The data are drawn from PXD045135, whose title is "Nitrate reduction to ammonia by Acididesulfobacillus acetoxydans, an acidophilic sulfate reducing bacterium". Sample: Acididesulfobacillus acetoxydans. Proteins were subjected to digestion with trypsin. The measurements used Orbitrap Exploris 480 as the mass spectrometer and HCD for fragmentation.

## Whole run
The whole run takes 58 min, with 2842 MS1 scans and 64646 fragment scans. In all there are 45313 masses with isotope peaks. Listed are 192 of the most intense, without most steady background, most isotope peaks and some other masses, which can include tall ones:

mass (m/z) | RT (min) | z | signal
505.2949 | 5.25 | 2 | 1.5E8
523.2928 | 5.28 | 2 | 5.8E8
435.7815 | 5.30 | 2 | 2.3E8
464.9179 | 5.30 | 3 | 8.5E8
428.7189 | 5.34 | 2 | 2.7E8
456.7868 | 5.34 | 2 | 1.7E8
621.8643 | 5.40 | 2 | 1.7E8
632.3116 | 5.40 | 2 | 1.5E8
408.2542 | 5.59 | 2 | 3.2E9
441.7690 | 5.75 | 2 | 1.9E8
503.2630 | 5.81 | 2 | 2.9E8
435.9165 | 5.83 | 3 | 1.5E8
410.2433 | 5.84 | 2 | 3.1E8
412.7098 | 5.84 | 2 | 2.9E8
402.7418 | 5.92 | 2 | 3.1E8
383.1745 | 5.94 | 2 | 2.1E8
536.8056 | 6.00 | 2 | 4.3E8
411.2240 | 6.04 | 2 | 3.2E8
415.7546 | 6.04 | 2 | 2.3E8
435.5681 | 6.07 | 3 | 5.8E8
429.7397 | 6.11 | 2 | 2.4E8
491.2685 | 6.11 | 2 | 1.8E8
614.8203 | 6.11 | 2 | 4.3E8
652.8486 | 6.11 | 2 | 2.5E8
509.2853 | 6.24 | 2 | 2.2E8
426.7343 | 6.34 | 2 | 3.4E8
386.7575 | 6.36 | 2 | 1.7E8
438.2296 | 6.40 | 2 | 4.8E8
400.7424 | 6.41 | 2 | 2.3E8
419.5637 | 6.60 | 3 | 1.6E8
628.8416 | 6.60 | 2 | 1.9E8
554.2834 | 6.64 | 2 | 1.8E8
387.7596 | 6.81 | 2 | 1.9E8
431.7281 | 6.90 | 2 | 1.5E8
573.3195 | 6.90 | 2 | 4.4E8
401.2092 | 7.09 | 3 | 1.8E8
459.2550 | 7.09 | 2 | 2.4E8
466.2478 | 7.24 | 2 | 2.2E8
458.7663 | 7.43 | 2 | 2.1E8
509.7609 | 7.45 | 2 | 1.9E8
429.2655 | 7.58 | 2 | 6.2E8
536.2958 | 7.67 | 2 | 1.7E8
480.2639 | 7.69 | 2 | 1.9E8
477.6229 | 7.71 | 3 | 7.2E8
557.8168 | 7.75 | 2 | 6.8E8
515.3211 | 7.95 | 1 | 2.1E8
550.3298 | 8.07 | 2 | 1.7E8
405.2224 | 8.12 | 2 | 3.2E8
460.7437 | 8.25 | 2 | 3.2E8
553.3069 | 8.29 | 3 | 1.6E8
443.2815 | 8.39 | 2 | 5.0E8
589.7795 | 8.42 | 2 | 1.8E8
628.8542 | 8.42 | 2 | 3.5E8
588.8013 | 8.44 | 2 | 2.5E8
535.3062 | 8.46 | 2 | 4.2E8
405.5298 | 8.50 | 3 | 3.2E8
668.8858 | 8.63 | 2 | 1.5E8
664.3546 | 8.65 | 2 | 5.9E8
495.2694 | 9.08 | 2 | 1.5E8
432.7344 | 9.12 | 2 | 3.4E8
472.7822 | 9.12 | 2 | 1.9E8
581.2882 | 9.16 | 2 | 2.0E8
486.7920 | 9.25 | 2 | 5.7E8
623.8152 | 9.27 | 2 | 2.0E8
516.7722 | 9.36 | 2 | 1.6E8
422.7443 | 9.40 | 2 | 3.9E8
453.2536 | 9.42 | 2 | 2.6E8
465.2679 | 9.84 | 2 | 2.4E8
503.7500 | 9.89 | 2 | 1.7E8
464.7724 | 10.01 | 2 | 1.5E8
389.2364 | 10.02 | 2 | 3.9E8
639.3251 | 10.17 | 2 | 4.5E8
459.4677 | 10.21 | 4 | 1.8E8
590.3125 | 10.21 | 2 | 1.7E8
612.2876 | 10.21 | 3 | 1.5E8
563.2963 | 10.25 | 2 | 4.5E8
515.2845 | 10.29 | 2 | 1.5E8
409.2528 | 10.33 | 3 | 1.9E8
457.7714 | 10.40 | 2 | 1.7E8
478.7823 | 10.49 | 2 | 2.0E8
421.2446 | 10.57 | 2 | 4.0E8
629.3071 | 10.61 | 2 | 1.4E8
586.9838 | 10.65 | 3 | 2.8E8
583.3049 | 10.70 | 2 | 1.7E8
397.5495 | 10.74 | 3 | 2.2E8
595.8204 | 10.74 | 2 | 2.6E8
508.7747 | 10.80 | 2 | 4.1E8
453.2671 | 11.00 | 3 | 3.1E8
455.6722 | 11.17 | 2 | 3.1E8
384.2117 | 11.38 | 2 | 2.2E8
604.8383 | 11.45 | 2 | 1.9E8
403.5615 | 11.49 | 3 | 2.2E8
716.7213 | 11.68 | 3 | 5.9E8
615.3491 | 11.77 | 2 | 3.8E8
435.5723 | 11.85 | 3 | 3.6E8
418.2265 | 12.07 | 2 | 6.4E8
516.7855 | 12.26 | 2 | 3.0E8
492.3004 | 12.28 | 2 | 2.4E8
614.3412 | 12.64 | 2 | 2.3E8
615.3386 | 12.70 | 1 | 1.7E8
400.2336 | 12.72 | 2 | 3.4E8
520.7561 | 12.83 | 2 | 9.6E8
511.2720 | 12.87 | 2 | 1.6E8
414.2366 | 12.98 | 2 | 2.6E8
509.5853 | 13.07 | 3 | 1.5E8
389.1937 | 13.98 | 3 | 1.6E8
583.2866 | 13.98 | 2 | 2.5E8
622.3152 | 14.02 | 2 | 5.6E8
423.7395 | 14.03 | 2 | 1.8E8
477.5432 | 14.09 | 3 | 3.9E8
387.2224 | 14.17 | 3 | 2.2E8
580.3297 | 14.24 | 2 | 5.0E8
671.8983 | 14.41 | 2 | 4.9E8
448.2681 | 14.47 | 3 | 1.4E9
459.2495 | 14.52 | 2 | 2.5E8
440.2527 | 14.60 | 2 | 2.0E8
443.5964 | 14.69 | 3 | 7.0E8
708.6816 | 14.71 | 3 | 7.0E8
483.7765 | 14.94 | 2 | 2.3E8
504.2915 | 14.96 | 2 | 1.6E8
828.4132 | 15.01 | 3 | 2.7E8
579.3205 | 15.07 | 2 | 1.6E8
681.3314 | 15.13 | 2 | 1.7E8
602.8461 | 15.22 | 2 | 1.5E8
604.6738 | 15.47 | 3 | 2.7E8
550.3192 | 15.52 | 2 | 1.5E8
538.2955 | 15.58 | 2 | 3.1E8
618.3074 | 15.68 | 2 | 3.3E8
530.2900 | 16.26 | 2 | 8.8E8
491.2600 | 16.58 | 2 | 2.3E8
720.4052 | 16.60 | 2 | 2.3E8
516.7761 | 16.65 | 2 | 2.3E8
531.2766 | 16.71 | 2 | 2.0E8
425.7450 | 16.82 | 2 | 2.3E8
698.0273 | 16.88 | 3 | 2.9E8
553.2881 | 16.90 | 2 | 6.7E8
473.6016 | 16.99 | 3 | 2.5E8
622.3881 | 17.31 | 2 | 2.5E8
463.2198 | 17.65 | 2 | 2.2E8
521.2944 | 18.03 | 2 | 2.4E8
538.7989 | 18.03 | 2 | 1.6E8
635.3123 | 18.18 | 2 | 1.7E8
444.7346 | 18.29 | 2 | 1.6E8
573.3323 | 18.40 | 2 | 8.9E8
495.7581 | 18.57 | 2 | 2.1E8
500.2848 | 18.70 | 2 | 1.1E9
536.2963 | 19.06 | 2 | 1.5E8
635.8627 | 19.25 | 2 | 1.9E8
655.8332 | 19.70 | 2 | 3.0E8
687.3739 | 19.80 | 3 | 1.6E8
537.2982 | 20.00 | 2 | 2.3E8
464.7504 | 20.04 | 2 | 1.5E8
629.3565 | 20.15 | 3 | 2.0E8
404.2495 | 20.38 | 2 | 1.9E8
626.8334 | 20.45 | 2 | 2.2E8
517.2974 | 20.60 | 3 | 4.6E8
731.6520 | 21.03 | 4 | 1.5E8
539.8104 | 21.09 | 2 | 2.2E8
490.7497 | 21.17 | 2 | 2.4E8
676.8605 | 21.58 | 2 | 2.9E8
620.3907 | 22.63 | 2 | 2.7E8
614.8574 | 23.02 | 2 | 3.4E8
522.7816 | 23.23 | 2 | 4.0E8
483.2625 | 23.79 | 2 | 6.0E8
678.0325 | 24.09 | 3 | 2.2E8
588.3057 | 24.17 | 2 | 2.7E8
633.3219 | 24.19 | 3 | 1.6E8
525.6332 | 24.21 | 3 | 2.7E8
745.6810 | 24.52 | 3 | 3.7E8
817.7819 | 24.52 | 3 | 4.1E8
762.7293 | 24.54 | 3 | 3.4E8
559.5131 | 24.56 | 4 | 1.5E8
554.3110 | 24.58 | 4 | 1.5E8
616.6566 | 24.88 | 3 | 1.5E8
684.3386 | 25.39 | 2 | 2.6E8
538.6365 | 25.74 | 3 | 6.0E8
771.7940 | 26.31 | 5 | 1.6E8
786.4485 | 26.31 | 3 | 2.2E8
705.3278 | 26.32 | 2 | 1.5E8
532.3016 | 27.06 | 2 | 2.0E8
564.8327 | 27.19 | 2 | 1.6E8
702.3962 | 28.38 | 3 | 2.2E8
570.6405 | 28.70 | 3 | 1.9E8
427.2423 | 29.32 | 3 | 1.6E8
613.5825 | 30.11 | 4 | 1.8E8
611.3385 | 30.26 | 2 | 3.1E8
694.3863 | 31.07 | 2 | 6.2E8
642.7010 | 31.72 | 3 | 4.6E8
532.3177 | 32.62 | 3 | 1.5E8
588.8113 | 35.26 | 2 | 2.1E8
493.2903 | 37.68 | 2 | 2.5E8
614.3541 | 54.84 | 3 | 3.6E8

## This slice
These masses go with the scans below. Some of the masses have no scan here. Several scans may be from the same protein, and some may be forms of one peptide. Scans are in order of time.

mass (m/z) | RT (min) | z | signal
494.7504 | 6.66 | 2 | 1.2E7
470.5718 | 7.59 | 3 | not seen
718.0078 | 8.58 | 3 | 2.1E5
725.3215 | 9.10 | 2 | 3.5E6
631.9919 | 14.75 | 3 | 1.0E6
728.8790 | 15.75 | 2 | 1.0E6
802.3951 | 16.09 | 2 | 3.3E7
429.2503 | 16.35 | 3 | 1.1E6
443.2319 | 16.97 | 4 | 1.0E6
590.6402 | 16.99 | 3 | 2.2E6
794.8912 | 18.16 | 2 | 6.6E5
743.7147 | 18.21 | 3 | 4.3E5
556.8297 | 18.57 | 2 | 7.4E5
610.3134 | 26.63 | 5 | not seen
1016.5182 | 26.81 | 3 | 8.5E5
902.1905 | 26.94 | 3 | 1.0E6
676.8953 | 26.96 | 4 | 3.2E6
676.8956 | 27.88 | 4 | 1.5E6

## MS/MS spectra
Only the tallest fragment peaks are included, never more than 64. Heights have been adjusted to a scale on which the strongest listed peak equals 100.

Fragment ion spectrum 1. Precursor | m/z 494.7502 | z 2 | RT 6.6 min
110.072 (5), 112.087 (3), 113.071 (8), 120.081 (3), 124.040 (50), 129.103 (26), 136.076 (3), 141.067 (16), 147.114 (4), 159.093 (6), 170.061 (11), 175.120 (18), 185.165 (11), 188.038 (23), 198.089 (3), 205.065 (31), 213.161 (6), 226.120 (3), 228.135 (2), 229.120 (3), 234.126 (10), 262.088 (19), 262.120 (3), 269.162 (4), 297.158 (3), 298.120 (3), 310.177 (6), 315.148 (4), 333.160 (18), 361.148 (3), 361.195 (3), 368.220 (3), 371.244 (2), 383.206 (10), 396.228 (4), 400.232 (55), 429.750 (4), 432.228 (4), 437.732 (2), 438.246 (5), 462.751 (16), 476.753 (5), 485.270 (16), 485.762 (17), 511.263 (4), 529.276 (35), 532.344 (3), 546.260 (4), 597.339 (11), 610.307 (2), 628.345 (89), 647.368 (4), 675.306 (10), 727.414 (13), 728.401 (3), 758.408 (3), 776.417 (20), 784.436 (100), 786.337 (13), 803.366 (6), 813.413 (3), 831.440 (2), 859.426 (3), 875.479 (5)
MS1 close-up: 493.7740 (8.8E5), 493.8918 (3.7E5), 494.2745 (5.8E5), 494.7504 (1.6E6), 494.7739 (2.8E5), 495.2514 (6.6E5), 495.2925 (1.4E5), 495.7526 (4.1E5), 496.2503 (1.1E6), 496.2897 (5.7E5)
Proposed sequence: GM(ox)GVVEPQR [high]
Source protein: 4Fe-4S ferredoxin-type, iron-sulphur binding domain protein (DEACI_2849, A0A8S0XC87)
Peaks accounted for:
175.120	y1
400.232	y3
529.276	y4
628.345	y5
727.414	y6
784.436	y7
205.065	b2
262.088	b3
383.206	y3-17
511.263	y4-18
141.067	b2-64
198.089	b3-64
297.158	b4-64
396.228	b5-64
462.751	precursor-64^2
226.120	internal PQ
229.120	internal VE
112.087	Imm-R-17

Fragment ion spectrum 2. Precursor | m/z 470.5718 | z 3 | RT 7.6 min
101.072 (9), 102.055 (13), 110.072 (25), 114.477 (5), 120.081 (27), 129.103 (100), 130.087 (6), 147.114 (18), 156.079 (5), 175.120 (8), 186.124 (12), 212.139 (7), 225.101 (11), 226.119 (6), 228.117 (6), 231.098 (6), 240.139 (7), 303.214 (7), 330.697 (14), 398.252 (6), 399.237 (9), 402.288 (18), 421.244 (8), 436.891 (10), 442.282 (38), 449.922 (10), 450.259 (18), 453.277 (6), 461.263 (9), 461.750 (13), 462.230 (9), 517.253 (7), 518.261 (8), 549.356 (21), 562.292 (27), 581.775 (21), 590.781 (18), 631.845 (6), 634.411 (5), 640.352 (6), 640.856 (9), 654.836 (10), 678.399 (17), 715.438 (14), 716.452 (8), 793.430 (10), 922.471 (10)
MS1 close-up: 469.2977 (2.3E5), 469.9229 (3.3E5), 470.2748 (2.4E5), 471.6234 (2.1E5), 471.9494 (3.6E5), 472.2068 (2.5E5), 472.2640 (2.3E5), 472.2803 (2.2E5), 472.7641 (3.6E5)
Proposed sequence: TKEEEDEFVRK [high]
Source protein: 4Fe-4S ferredoxin-type, iron-sulphur binding domain protein (DEACI_2849, A0A8S0XC87)
Peaks accounted for:
147.114	y1
303.214	y2
402.288	y3
549.356	y4
678.399	y5
793.430	y6
922.471	y7
590.781	y9^2
654.836	y10^2
436.891	y10^3
129.103	y1-18
130.087	y1-17
330.697	y5-18^2
517.253	y8-18^2
581.775	y9-18^2
212.139	b2-18
102.055	Imm-E
120.081	Imm-F

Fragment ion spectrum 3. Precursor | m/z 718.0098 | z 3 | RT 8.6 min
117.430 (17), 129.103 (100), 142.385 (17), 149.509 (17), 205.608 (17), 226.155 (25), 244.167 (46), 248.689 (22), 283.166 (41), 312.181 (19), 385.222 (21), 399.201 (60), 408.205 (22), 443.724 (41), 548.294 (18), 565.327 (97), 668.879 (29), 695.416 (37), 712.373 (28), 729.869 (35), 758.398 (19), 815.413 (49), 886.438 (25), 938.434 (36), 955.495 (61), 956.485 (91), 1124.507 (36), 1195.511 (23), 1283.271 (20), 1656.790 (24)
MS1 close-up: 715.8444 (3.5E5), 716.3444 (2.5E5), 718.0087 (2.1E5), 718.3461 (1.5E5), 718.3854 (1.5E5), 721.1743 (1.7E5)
Proposed sequence: RAETAAASGAAAGEEEDPGVHR [fairly high]
Source protein: Bifunctional enzyme IspD/IspF (ispDF, A0A8S0W1W6)
Peaks accounted for:
312.181	y2
565.327	y5
283.166	y5^2
938.434	y8
1124.507	y10
1195.511	y11
758.398	b8
815.413	b9
408.205	b9^2
886.438	b10
443.724	b10^2
548.294	y5-17
399.201	b9-18^2

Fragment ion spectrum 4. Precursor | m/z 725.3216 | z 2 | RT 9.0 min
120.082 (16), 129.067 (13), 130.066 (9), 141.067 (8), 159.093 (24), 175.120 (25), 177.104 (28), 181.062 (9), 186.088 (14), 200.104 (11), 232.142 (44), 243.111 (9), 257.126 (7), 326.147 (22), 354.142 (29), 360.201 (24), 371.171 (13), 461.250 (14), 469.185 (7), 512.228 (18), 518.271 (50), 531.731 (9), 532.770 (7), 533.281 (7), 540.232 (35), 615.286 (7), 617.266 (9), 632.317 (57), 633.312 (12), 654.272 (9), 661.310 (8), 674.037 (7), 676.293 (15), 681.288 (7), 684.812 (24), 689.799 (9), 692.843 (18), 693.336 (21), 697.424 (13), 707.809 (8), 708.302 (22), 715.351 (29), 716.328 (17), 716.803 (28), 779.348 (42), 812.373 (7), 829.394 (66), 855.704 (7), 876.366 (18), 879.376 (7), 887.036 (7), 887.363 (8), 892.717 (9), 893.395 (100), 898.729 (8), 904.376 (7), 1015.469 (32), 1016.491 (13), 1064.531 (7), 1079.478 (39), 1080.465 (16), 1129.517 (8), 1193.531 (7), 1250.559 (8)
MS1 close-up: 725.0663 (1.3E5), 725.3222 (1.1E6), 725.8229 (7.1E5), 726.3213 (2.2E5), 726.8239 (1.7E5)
Proposed sequence: AGAGNWNM(ox)NGTQGR [high]
Source protein: CRISPR type III-associated RAMP protein Cmr6 (DEACI_0428, A0A8S0X0X0)
Peaks accounted for:
175.120	y1
232.142	y2
360.201	y3
461.250	y4
518.271	y5
632.317	y6
779.348	y7
893.395	y8
1079.478	y9
689.799	y13^2
129.067	b2
200.104	b3
257.126	b4
371.171	b5
615.286	y6-17
715.351	y7-64
829.394	y8-64
876.366	y8-17
1015.469	y9-64
531.731	y9-17^2
1129.517	y10-64
617.266	y11-17^2
681.288	y13-17^2
354.142	b5-17
654.272	b7-17
716.803	precursor-17^2
186.088	internal QG
243.111	internal AGN
159.093	Imm-W

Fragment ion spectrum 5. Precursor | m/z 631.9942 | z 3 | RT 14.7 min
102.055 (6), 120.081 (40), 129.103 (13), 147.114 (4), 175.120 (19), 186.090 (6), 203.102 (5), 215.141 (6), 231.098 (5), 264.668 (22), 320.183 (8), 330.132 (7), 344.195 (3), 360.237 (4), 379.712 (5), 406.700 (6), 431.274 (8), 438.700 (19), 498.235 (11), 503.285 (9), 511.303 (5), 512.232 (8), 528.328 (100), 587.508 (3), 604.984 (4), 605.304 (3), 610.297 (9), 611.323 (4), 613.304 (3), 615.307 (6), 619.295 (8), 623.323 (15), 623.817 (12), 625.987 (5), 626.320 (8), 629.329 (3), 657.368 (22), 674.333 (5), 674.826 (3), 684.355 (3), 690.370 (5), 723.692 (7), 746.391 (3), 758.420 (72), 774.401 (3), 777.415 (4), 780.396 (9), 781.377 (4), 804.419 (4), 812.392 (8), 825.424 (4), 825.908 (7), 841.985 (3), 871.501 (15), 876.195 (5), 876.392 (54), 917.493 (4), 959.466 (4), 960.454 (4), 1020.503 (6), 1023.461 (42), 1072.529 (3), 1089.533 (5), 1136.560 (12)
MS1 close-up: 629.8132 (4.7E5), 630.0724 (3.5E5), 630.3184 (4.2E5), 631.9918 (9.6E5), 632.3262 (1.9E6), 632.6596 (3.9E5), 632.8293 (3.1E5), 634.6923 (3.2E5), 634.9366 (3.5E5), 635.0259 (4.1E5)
Proposed sequence: M(ox)IRQESDFLTEPAGKR [high]
Source protein: Bifunctional enzyme IspD/IspF (ispDF, A0A8S0W1W6)
Peaks accounted for:
175.120	y1
360.237	y3
431.274	y4
528.328	y5
264.668	y5^2
657.368	y6
758.420	y7
379.712	y7^2
871.501	y8
674.333	b5
876.392	b7
438.700	b7^2
1023.461	b8
512.232	b8^2
619.295	b10^2
511.303	y5-17
320.183	y6-18^2
812.392	b7-64
959.466	b8-64
610.297	b10-18^2
625.987	precursor-18^3
626.320	precursor-17^3
203.102	internal TE-28
215.141	internal LT
231.098	internal TE
102.055	Imm-E
120.081	Imm-F

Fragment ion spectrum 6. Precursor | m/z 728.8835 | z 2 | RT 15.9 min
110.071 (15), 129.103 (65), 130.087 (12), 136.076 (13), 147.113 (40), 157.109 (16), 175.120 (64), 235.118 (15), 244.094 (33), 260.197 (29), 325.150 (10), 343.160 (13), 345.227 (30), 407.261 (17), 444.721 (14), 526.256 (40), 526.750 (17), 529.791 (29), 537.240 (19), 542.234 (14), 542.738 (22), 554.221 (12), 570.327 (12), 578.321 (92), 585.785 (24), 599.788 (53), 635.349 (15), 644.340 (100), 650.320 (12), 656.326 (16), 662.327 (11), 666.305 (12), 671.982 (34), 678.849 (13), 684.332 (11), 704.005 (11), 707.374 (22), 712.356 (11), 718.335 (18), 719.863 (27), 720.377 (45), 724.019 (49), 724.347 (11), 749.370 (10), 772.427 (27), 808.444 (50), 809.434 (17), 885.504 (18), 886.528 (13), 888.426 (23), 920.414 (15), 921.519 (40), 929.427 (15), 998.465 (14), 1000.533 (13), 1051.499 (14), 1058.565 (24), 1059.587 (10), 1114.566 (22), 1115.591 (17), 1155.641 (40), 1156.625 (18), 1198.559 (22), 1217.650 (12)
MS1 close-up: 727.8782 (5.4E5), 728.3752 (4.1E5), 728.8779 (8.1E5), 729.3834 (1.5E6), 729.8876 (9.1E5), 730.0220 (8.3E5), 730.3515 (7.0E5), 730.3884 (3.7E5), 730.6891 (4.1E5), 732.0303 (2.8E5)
Proposed sequence: ENVNDLKPSDIGR [fairly high]
Source protein: 4Fe-4S ferredoxin-type, iron-sulphur binding domain protein (DEACI_2849, A0A8S0XC87)
Peaks accounted for:
175.120	y1
345.227	y3
644.340	y6
772.427	y7
885.504	y8
1000.533	y9
1114.566	y10
244.094	b2
343.160	b3
157.109	y1-18
325.150	b3-18
554.221	b5-18
719.863	precursor-18^2

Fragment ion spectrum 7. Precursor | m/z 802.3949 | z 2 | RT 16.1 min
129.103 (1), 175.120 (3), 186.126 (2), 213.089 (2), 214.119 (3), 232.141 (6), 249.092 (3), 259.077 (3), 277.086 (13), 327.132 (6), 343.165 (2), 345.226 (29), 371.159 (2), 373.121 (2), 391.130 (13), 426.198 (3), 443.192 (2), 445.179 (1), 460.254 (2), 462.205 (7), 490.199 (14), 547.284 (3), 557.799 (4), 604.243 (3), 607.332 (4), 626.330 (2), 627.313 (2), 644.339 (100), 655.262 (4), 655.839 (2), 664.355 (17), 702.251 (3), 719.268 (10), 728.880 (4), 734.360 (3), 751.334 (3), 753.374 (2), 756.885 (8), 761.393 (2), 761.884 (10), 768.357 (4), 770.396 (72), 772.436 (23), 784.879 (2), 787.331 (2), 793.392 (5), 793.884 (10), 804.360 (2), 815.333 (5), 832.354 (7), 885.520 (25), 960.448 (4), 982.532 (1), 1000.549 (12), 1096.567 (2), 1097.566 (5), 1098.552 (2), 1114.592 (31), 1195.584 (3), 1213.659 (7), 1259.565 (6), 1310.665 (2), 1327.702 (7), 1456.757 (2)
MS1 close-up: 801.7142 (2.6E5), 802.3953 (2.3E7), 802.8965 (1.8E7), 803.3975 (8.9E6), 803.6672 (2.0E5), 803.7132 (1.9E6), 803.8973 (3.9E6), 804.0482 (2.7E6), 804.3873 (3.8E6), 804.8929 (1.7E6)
Against scan 6, this peptide measures about 147.02 Da heavier. Shared peaks include scan 6's y1, y3, y6, y7, y8 and y9.
Proposed sequence: M(ox)ENVNDLKPSDIGR [high]
Source protein: 4Fe-4S ferredoxin-type, iron-sulphur binding domain protein (DEACI_2849, A0A8S0XC87)
Peaks accounted for:
175.120	y1
232.141	y2
345.226	y3
460.254	y4
547.284	y5
644.339	y6
772.436	y7
885.520	y8
1000.549	y9
1114.592	y10
557.799	y10^2
1213.659	y11
607.332	y11^2
1327.702	y12
664.355	y12^2
1456.757	y13
728.880	y13^2
277.086	b2
391.130	b3
490.199	b4
604.243	b5
719.268	b6
832.354	b7
960.448	b8
1259.565	b11
626.330	y6-18
627.313	y6-17
982.532	y9-18
1097.566	y10-17
1310.665	y12-17
655.839	y12-17^2
213.089	b2-64
259.077	b2-18
327.132	b3-64
373.121	b3-18
426.198	b4-64
768.357	b7-64
815.333	b7-17
249.092	a2
462.205	a4
804.360	a7
770.396	precursor-64^2
793.392	precursor-18^2
793.884	precursor-17^2
186.126	internal NV-28
214.119	internal NV
343.165	internal ENV
443.192	internal NVND

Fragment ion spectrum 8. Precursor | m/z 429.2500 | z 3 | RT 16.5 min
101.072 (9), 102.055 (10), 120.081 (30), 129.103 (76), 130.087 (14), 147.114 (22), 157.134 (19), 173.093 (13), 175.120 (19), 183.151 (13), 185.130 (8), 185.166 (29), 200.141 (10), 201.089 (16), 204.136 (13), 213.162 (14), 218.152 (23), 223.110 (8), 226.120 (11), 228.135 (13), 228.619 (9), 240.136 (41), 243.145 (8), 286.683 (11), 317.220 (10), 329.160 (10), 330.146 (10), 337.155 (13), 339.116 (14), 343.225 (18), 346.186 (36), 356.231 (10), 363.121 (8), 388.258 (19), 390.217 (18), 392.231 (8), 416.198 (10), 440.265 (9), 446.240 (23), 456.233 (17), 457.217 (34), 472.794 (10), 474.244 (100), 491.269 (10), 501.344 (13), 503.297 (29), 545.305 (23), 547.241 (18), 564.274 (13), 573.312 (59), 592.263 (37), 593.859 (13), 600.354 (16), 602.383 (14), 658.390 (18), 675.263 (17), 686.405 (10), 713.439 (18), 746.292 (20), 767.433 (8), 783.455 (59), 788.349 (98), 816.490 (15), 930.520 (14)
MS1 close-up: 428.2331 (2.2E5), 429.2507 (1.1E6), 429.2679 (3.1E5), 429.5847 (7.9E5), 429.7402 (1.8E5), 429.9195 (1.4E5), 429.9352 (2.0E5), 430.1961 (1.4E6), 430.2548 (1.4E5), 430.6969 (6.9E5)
Proposed sequence: LNKFPLVQNGR [fairly high]
Source protein: CRISPR type III-associated RAMP protein Cmr6 (DEACI_0428, A0A8S0X0X0)
Peaks accounted for:
175.120	y1
346.186	y3
474.244	y4
573.312	y5
686.405	y6
783.455	y7
392.231	y7^2
930.520	y8
228.135	b2
356.231	b3
503.297	b4
600.354	b5
713.439	b6
329.160	y3-17
456.233	y4-18
457.217	y4-17
243.145	b4-18^2
200.141	a2
390.217	internal NKF
101.072	Imm-Q
120.081	Imm-F
Likely also present: VLEKDVTLAVAK (3+, m/z 429.27): y1 147.114, b2 213.162, y2 218.152, y3 317.220, y4 388.258, y5 501.344, y8 816.490

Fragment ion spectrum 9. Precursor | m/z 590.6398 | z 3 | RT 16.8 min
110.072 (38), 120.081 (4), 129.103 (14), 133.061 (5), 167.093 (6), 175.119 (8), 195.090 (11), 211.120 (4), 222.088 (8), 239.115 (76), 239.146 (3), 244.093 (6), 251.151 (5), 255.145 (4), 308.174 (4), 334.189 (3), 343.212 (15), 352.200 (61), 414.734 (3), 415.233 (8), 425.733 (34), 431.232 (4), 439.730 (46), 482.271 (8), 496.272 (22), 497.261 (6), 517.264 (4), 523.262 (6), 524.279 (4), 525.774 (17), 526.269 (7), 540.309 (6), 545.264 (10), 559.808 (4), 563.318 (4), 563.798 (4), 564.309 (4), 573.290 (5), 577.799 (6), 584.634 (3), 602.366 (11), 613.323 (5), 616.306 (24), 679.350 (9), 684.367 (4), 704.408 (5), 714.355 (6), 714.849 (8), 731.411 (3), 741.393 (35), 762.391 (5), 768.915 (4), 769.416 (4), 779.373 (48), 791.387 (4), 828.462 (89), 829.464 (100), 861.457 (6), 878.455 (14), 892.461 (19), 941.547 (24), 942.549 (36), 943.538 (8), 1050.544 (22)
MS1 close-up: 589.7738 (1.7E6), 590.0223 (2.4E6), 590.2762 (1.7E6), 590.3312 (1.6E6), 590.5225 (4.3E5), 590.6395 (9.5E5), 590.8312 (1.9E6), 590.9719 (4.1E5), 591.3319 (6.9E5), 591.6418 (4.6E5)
Proposed sequence: LRDEGIGHLYASDAPR [high]
Source protein: Histidine phosphatase superfamily (DEACI_1927, A0A8S0VWV4)
Peaks accounted for:
175.119	y1
343.212	y3
545.264	y5
616.306	y6
779.373	y7
892.461	y8
684.367	b6
741.393	b7
878.455	b8
439.730	b8^2
496.272	b9^2
577.799	b10^2
613.323	b11^2
714.355	b13^2
255.145	y2-17
584.634	precursor-18^3
308.174	internal IGH
110.072	Imm-H
Likely also present: THLPEGVLTGR (2+, m/z 590.33): b2 239.115, b3 352.200, y6 602.366, y7 731.411, y8 828.462, y9 941.547

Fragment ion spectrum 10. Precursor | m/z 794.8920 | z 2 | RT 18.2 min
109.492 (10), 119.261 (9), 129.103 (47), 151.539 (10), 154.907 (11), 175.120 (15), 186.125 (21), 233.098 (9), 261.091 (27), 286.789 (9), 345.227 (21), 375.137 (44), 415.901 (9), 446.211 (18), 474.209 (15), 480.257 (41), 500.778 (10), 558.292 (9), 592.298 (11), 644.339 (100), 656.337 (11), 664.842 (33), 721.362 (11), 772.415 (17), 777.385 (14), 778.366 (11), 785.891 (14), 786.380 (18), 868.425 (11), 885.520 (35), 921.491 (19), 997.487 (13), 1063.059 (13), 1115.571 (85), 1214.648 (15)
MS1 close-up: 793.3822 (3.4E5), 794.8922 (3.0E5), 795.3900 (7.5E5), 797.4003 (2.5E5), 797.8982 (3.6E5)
Compared with scan 7, the neutral mass is about 15.01 Da lighter. Recurring here: that scan's y1, y3, y6 and y8.
Proposed sequence: MENVN(deam)DLKPSDIGR [high]
Source protein: 4Fe-4S ferredoxin-type, iron-sulphur binding domain protein (DEACI_2849, A0A8S0XC87)
Peaks accounted for:
175.120	y1
345.227	y3
644.339	y6
885.520	y8
500.778	y9^2
1115.571	y10
558.292	y10^2
1214.648	y11
664.842	y12^2
261.091	b2
375.137	b3
474.209	b4
656.337	y12-17^2
233.098	a2
446.211	a4
785.891	precursor-18^2
786.380	precursor-17^2

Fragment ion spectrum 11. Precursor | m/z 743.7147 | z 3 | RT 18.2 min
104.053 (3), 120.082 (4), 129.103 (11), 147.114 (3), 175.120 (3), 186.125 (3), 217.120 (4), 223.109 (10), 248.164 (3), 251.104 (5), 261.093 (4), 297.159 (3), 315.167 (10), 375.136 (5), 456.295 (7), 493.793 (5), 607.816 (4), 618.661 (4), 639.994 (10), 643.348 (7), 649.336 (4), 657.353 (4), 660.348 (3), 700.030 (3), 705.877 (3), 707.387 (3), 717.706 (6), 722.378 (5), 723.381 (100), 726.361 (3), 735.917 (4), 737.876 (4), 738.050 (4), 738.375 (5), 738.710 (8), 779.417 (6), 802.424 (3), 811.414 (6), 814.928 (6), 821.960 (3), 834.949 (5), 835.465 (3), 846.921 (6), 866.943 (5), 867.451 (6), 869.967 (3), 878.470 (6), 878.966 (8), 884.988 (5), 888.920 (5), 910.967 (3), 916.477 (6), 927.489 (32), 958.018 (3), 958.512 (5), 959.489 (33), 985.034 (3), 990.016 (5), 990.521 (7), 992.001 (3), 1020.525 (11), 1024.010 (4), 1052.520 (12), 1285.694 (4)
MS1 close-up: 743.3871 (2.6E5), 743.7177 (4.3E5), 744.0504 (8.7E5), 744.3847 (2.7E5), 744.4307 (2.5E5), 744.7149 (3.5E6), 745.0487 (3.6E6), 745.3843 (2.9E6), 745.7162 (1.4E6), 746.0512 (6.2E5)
Compared with scan 10, this peptide measures about 640.35 Da heavier. The peaks in common include that scan's b2 and b3. Moved by the same mass, divided by the ion's charge: scan 10's y10^2 to 878.470 (y17^2 here), y12^2 to 985.034 (y19^2 here).
Proposed sequence: MENVNDLKPSDIGRAGGQVTK [fairly high]
Source protein: 4Fe-4S ferredoxin-type, iron-sulphur binding domain protein (DEACI_2849, A0A8S0XC87)
Peaks accounted for:
147.114	y1
248.164	y2
493.793	y10^2
1285.694	y13
643.348	y13^2
878.470	y17^2
985.034	y19^2
261.093	b2
375.136	b3
129.103	y1-18
869.967	y17-17^2
738.050	precursor-17^3
104.053	Imm-M
878.966	y17^2+i

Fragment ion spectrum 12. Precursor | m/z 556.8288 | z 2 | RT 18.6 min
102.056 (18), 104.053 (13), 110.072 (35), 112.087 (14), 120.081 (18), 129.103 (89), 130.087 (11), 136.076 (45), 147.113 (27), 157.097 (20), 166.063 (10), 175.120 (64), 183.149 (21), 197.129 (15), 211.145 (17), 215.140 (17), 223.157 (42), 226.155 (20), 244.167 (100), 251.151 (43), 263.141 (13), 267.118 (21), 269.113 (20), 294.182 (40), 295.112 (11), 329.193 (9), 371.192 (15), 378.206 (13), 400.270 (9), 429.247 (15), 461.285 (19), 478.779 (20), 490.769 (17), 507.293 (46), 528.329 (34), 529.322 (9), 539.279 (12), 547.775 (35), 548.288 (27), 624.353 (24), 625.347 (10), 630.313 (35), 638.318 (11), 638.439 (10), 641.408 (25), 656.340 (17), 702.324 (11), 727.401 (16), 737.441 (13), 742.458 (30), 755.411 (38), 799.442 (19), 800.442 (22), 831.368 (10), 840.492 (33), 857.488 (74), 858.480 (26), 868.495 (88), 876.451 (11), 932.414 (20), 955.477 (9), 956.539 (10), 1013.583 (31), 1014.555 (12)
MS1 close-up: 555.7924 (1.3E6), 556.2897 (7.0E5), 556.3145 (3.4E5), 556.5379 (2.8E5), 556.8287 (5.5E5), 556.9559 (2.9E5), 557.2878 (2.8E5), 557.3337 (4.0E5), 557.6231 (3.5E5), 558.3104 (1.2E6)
Proposed sequence: VGVDTLQRPK [high]
Source protein: 4Fe-4S ferredoxin-type, iron-sulphur binding domain protein (DEACI_2849, A0A8S0XC87)
Peaks accounted for:
147.113	y1
244.167	y2
400.270	y3
528.329	y4
641.408	y5
742.458	y6
857.488	y7
429.247	y7^2
956.539	y8
478.779	y8^2
1013.583	y9
507.293	y9^2
157.097	b2
371.192	b4
130.087	y1-17
226.155	y2-18
129.103	a2
112.087	Imm-R-17

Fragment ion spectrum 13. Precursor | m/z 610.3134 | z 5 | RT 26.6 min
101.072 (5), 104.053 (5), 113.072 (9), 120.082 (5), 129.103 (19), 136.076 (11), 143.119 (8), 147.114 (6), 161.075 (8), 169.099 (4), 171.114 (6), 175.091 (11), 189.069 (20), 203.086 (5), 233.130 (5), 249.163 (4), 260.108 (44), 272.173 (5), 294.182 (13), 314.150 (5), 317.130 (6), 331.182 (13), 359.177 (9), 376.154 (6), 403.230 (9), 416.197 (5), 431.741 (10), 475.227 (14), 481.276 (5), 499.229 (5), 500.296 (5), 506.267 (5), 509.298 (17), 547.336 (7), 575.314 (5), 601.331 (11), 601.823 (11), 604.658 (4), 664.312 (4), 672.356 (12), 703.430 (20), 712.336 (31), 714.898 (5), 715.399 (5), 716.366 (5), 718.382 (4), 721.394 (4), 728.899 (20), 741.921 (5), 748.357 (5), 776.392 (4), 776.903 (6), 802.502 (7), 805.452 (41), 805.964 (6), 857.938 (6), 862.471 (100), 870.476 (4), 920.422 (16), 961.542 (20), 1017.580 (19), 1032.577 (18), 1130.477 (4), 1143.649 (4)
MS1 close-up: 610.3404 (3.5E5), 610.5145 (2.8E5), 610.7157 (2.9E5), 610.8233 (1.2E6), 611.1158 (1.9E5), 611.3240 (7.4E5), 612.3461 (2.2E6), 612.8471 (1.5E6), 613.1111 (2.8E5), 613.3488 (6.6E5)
Proposed sequence: AGGQVTKLDKVMDLPAPYDKPGMEPDFK [fairly high]
Source protein: 4Fe-4S ferredoxin-type, iron-sulphur binding domain protein (DEACI_2849, A0A8S0XC87)
Peaks accounted for:
147.114	y1
294.182	y2
506.267	y4
920.422	y8
712.336	y12^2
475.227	y12^3
314.150	b4
870.476	b9
672.356	b13^2
728.899	b14^2
129.103	y1-18
101.072	a2
376.154	internal PYD
104.053	Imm-M
120.082	Imm-F
136.076	Imm-Y
Likely also present: GMAVGPYADLVK (2+, m/z 610.82): b2 189.069, b3 260.108, b4 359.177, b5 416.197, y7 805.452, y8 862.471, y9 961.542, y10 1032.577

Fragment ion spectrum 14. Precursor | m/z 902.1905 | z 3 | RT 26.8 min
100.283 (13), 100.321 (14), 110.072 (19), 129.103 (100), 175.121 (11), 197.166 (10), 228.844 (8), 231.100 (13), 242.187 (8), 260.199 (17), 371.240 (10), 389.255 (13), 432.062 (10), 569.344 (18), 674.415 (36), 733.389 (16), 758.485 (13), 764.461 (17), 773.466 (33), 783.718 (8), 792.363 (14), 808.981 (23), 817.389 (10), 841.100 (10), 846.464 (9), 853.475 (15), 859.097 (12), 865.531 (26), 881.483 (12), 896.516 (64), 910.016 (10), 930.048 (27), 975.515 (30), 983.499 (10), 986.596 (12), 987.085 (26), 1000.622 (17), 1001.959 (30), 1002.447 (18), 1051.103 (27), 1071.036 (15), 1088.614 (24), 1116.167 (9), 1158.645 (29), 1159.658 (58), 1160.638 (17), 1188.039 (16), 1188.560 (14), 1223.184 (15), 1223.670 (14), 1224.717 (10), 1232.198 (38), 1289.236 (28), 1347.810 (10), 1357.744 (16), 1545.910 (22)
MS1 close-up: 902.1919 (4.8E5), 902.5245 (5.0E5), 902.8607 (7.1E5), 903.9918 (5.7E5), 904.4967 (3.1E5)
Proposed sequence: KIFSQELEIAPTPLHNKGTVLQLK [high]
Source protein: 4Fe-4S ferredoxin-type, iron-sulphur binding domain protein (DEACI_2849, A0A8S0XC87)
Peaks accounted for:
260.199	y2
758.485	y7
1000.622	y9
569.344	y10^2
1347.810	y12
674.415	y12^2
1545.910	y14
773.466	y14^2
808.981	y15^2
865.531	y16^2
930.048	y17^2
986.596	y18^2
1051.103	y19^2
1158.645	y21^2
1232.198	y22^2
242.187	b2
389.255	b3
733.389	b6
846.464	b7
975.515	b8
1088.614	b9
1159.658	b10
1357.744	b12
1223.184	b22^2
129.103	y1-18
764.461	y14-18^2
1223.670	y22-17^2
371.240	b3-18
896.516	precursor-17^3
110.072	Imm-H

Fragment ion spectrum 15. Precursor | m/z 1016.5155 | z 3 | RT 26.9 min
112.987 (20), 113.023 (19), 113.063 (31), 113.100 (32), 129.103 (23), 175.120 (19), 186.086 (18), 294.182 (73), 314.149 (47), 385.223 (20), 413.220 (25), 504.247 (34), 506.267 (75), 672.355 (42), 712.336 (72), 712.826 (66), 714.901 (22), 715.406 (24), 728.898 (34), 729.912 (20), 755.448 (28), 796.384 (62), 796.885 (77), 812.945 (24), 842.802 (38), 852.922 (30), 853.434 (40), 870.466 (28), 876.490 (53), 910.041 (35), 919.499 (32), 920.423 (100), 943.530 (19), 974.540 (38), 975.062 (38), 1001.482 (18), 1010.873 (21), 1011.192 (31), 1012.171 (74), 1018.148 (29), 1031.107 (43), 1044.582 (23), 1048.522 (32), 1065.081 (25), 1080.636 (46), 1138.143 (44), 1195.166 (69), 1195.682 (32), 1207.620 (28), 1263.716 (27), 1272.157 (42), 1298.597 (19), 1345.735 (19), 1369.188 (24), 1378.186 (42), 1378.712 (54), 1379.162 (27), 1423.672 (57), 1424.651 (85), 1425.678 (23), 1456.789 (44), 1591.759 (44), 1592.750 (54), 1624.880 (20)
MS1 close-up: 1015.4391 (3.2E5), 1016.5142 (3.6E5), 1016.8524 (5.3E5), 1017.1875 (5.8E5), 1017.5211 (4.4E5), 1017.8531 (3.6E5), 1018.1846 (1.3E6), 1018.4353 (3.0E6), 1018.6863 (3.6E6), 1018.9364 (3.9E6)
The same neutral mass as scan 13, in a different charge state and at about the same time. The peaks in common include that scan's b4, b9, b13^2, b14^2, y2, y4, y8 and y12^2.
Proposed sequence: AGGQVTKLDKVMDLPAPYDKPGMEPDFK [fairly high]
Source protein: 4Fe-4S ferredoxin-type, iron-sulphur binding domain protein (DEACI_2849, A0A8S0XC87)
Peaks accounted for:
294.182	y2
506.267	y4
920.423	y8
1048.522	y9
1423.672	y12
712.336	y12^2
1591.759	y14
796.384	y14^2
852.922	y15^2
186.086	b3
314.149	b4
413.220	b5
755.448	b8
870.466	b9
672.355	b13^2
1456.789	b14
728.898	b14^2
1624.880	b16
812.945	b16^2
129.103	y1-18
853.434	b9-17
1369.188	b26-17^2
385.223	a5
504.247	internal PYDK
796.885	y14^2+i
1592.750	y14+i

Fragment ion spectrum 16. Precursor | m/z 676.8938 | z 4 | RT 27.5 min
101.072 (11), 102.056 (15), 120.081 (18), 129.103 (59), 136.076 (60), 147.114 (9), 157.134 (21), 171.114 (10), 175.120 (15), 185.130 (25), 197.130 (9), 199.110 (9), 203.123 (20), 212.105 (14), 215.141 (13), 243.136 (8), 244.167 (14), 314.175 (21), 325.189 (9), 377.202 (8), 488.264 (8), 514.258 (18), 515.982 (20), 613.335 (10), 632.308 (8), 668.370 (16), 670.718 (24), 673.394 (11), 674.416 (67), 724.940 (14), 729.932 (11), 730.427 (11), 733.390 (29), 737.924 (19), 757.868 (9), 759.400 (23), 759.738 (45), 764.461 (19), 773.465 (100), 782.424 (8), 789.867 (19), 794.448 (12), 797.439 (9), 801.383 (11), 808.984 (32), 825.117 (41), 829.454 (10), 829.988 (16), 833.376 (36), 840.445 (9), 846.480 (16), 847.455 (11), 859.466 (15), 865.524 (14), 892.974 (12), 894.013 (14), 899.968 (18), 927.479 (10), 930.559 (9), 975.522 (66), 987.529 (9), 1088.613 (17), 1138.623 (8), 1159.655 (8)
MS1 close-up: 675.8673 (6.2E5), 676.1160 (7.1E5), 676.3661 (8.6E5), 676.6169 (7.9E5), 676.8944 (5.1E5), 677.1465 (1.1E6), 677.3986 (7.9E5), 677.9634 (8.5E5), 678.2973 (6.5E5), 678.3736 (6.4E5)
The same neutral mass as scan 14, at another charge. Recurring here: scan 14's b7, b8, b9, b10, y12^2, y14^2, y15^2 and y16^2.
Proposed sequence: KIFSQELEIAPTPLHNKGTVLQLK [fairly high]
Source protein: 4Fe-4S ferredoxin-type, iron-sulphur binding domain protein (DEACI_2849, A0A8S0XC87)
Peaks accounted for:
147.114	y1
674.416	y12^2
724.940	y13^2
773.465	y14^2
515.982	y14^3
808.984	y15^2
865.524	y16^2
733.390	b6
846.480	b7
975.522	b8
488.264	b8^2
1088.613	b9
1159.655	b10
129.103	y1-18
764.461	y14-18^2
829.454	b7-17
314.175	internal EIA
101.072	Imm-Q
102.056	Imm-E
120.081	Imm-F

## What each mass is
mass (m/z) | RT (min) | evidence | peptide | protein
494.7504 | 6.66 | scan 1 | GM(ox)GVVEPQR | 4Fe-4S ferredoxin-type, iron-sulphur binding domain protein (A0A8S0XC87)
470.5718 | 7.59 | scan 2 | TKEEEDEFVRK | 4Fe-4S ferredoxin-type, iron-sulphur binding domain protein (A0A8S0XC87)
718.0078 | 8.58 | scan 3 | RAETAAASGAAAGEEEDPGVHR | ispDF
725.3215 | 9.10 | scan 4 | AGAGNWNM(ox)NGTQGR | CRISPR type III-associated RAMP protein Cmr6 (A0A8S0X0X0)
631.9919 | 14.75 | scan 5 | M(ox)IRQESDFLTEPAGKR | ispDF
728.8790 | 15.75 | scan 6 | ENVNDLKPSDIGR | 4Fe-4S ferredoxin-type, iron-sulphur binding domain protein (A0A8S0XC87)
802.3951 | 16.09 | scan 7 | M(ox)ENVNDLKPSDIGR | 4Fe-4S ferredoxin-type, iron-sulphur binding domain protein (A0A8S0XC87)
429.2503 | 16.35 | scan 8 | LNKFPLVQNGR | CRISPR type III-associated RAMP protein Cmr6 (A0A8S0X0X0)
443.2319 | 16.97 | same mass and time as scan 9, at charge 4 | LRDEGIGHLYASDAPR | Histidine phosphatase superfamily (A0A8S0VWV4)
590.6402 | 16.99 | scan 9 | LRDEGIGHLYASDAPR | Histidine phosphatase superfamily (A0A8S0VWV4)
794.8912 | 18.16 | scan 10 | MENVN(deam)DLKPSDIGR | 4Fe-4S ferredoxin-type, iron-sulphur binding domain protein (A0A8S0XC87)
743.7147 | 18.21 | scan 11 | MENVNDLKPSDIGRAGGQVTK | 4Fe-4S ferredoxin-type, iron-sulphur binding domain protein (A0A8S0XC87)
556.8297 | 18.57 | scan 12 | VGVDTLQRPK | 4Fe-4S ferredoxin-type, iron-sulphur binding domain protein (A0A8S0XC87)
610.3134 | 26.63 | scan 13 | AGGQVTKLDKVMDLPAPYDKPGMEPDFK | 4Fe-4S ferredoxin-type, iron-sulphur binding domain protein (A0A8S0XC87)
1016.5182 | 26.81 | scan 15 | AGGQVTKLDKVMDLPAPYDKPGMEPDFK | 4Fe-4S ferredoxin-type, iron-sulphur binding domain protein (A0A8S0XC87)
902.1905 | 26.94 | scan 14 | KIFSQELEIAPTPLHNKGTVLQLK | 4Fe-4S ferredoxin-type, iron-sulphur binding domain protein (A0A8S0XC87)
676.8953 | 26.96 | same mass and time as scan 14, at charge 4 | KIFSQELEIAPTPLHNKGTVLQLK | 4Fe-4S ferredoxin-type, iron-sulphur binding domain protein (A0A8S0XC87)
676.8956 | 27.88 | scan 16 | KIFSQELEIAPTPLHNKGTVLQLK | 4Fe-4S ferredoxin-type, iron-sulphur binding domain protein (A0A8S0XC87)

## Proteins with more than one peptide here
- Scans 1, 2, 6, 7, 10, 11, 12, 13, 14, 15 and 16: 8 peptides of 4Fe-4S ferredoxin-type, iron-sulphur binding domain protein (DEACI_2849, A0A8S0XC87). These scans cover residues 1-42, 60-80, 203-226 and 406-414 of its 535 residues.
- Scans 3 and 5: 2 peptides of Bifunctional enzyme IspD/IspF (ispDF, A0A8S0W1W6). These scans cover residues 229-250 and 283-298 of its 477 residues.
- Scans 4 and 8: 2 peptides of CRISPR type III-associated RAMP protein Cmr6 (DEACI_0428, A0A8S0X0X0). These scans cover residues 110-123 and 162-172 of its 445 residues.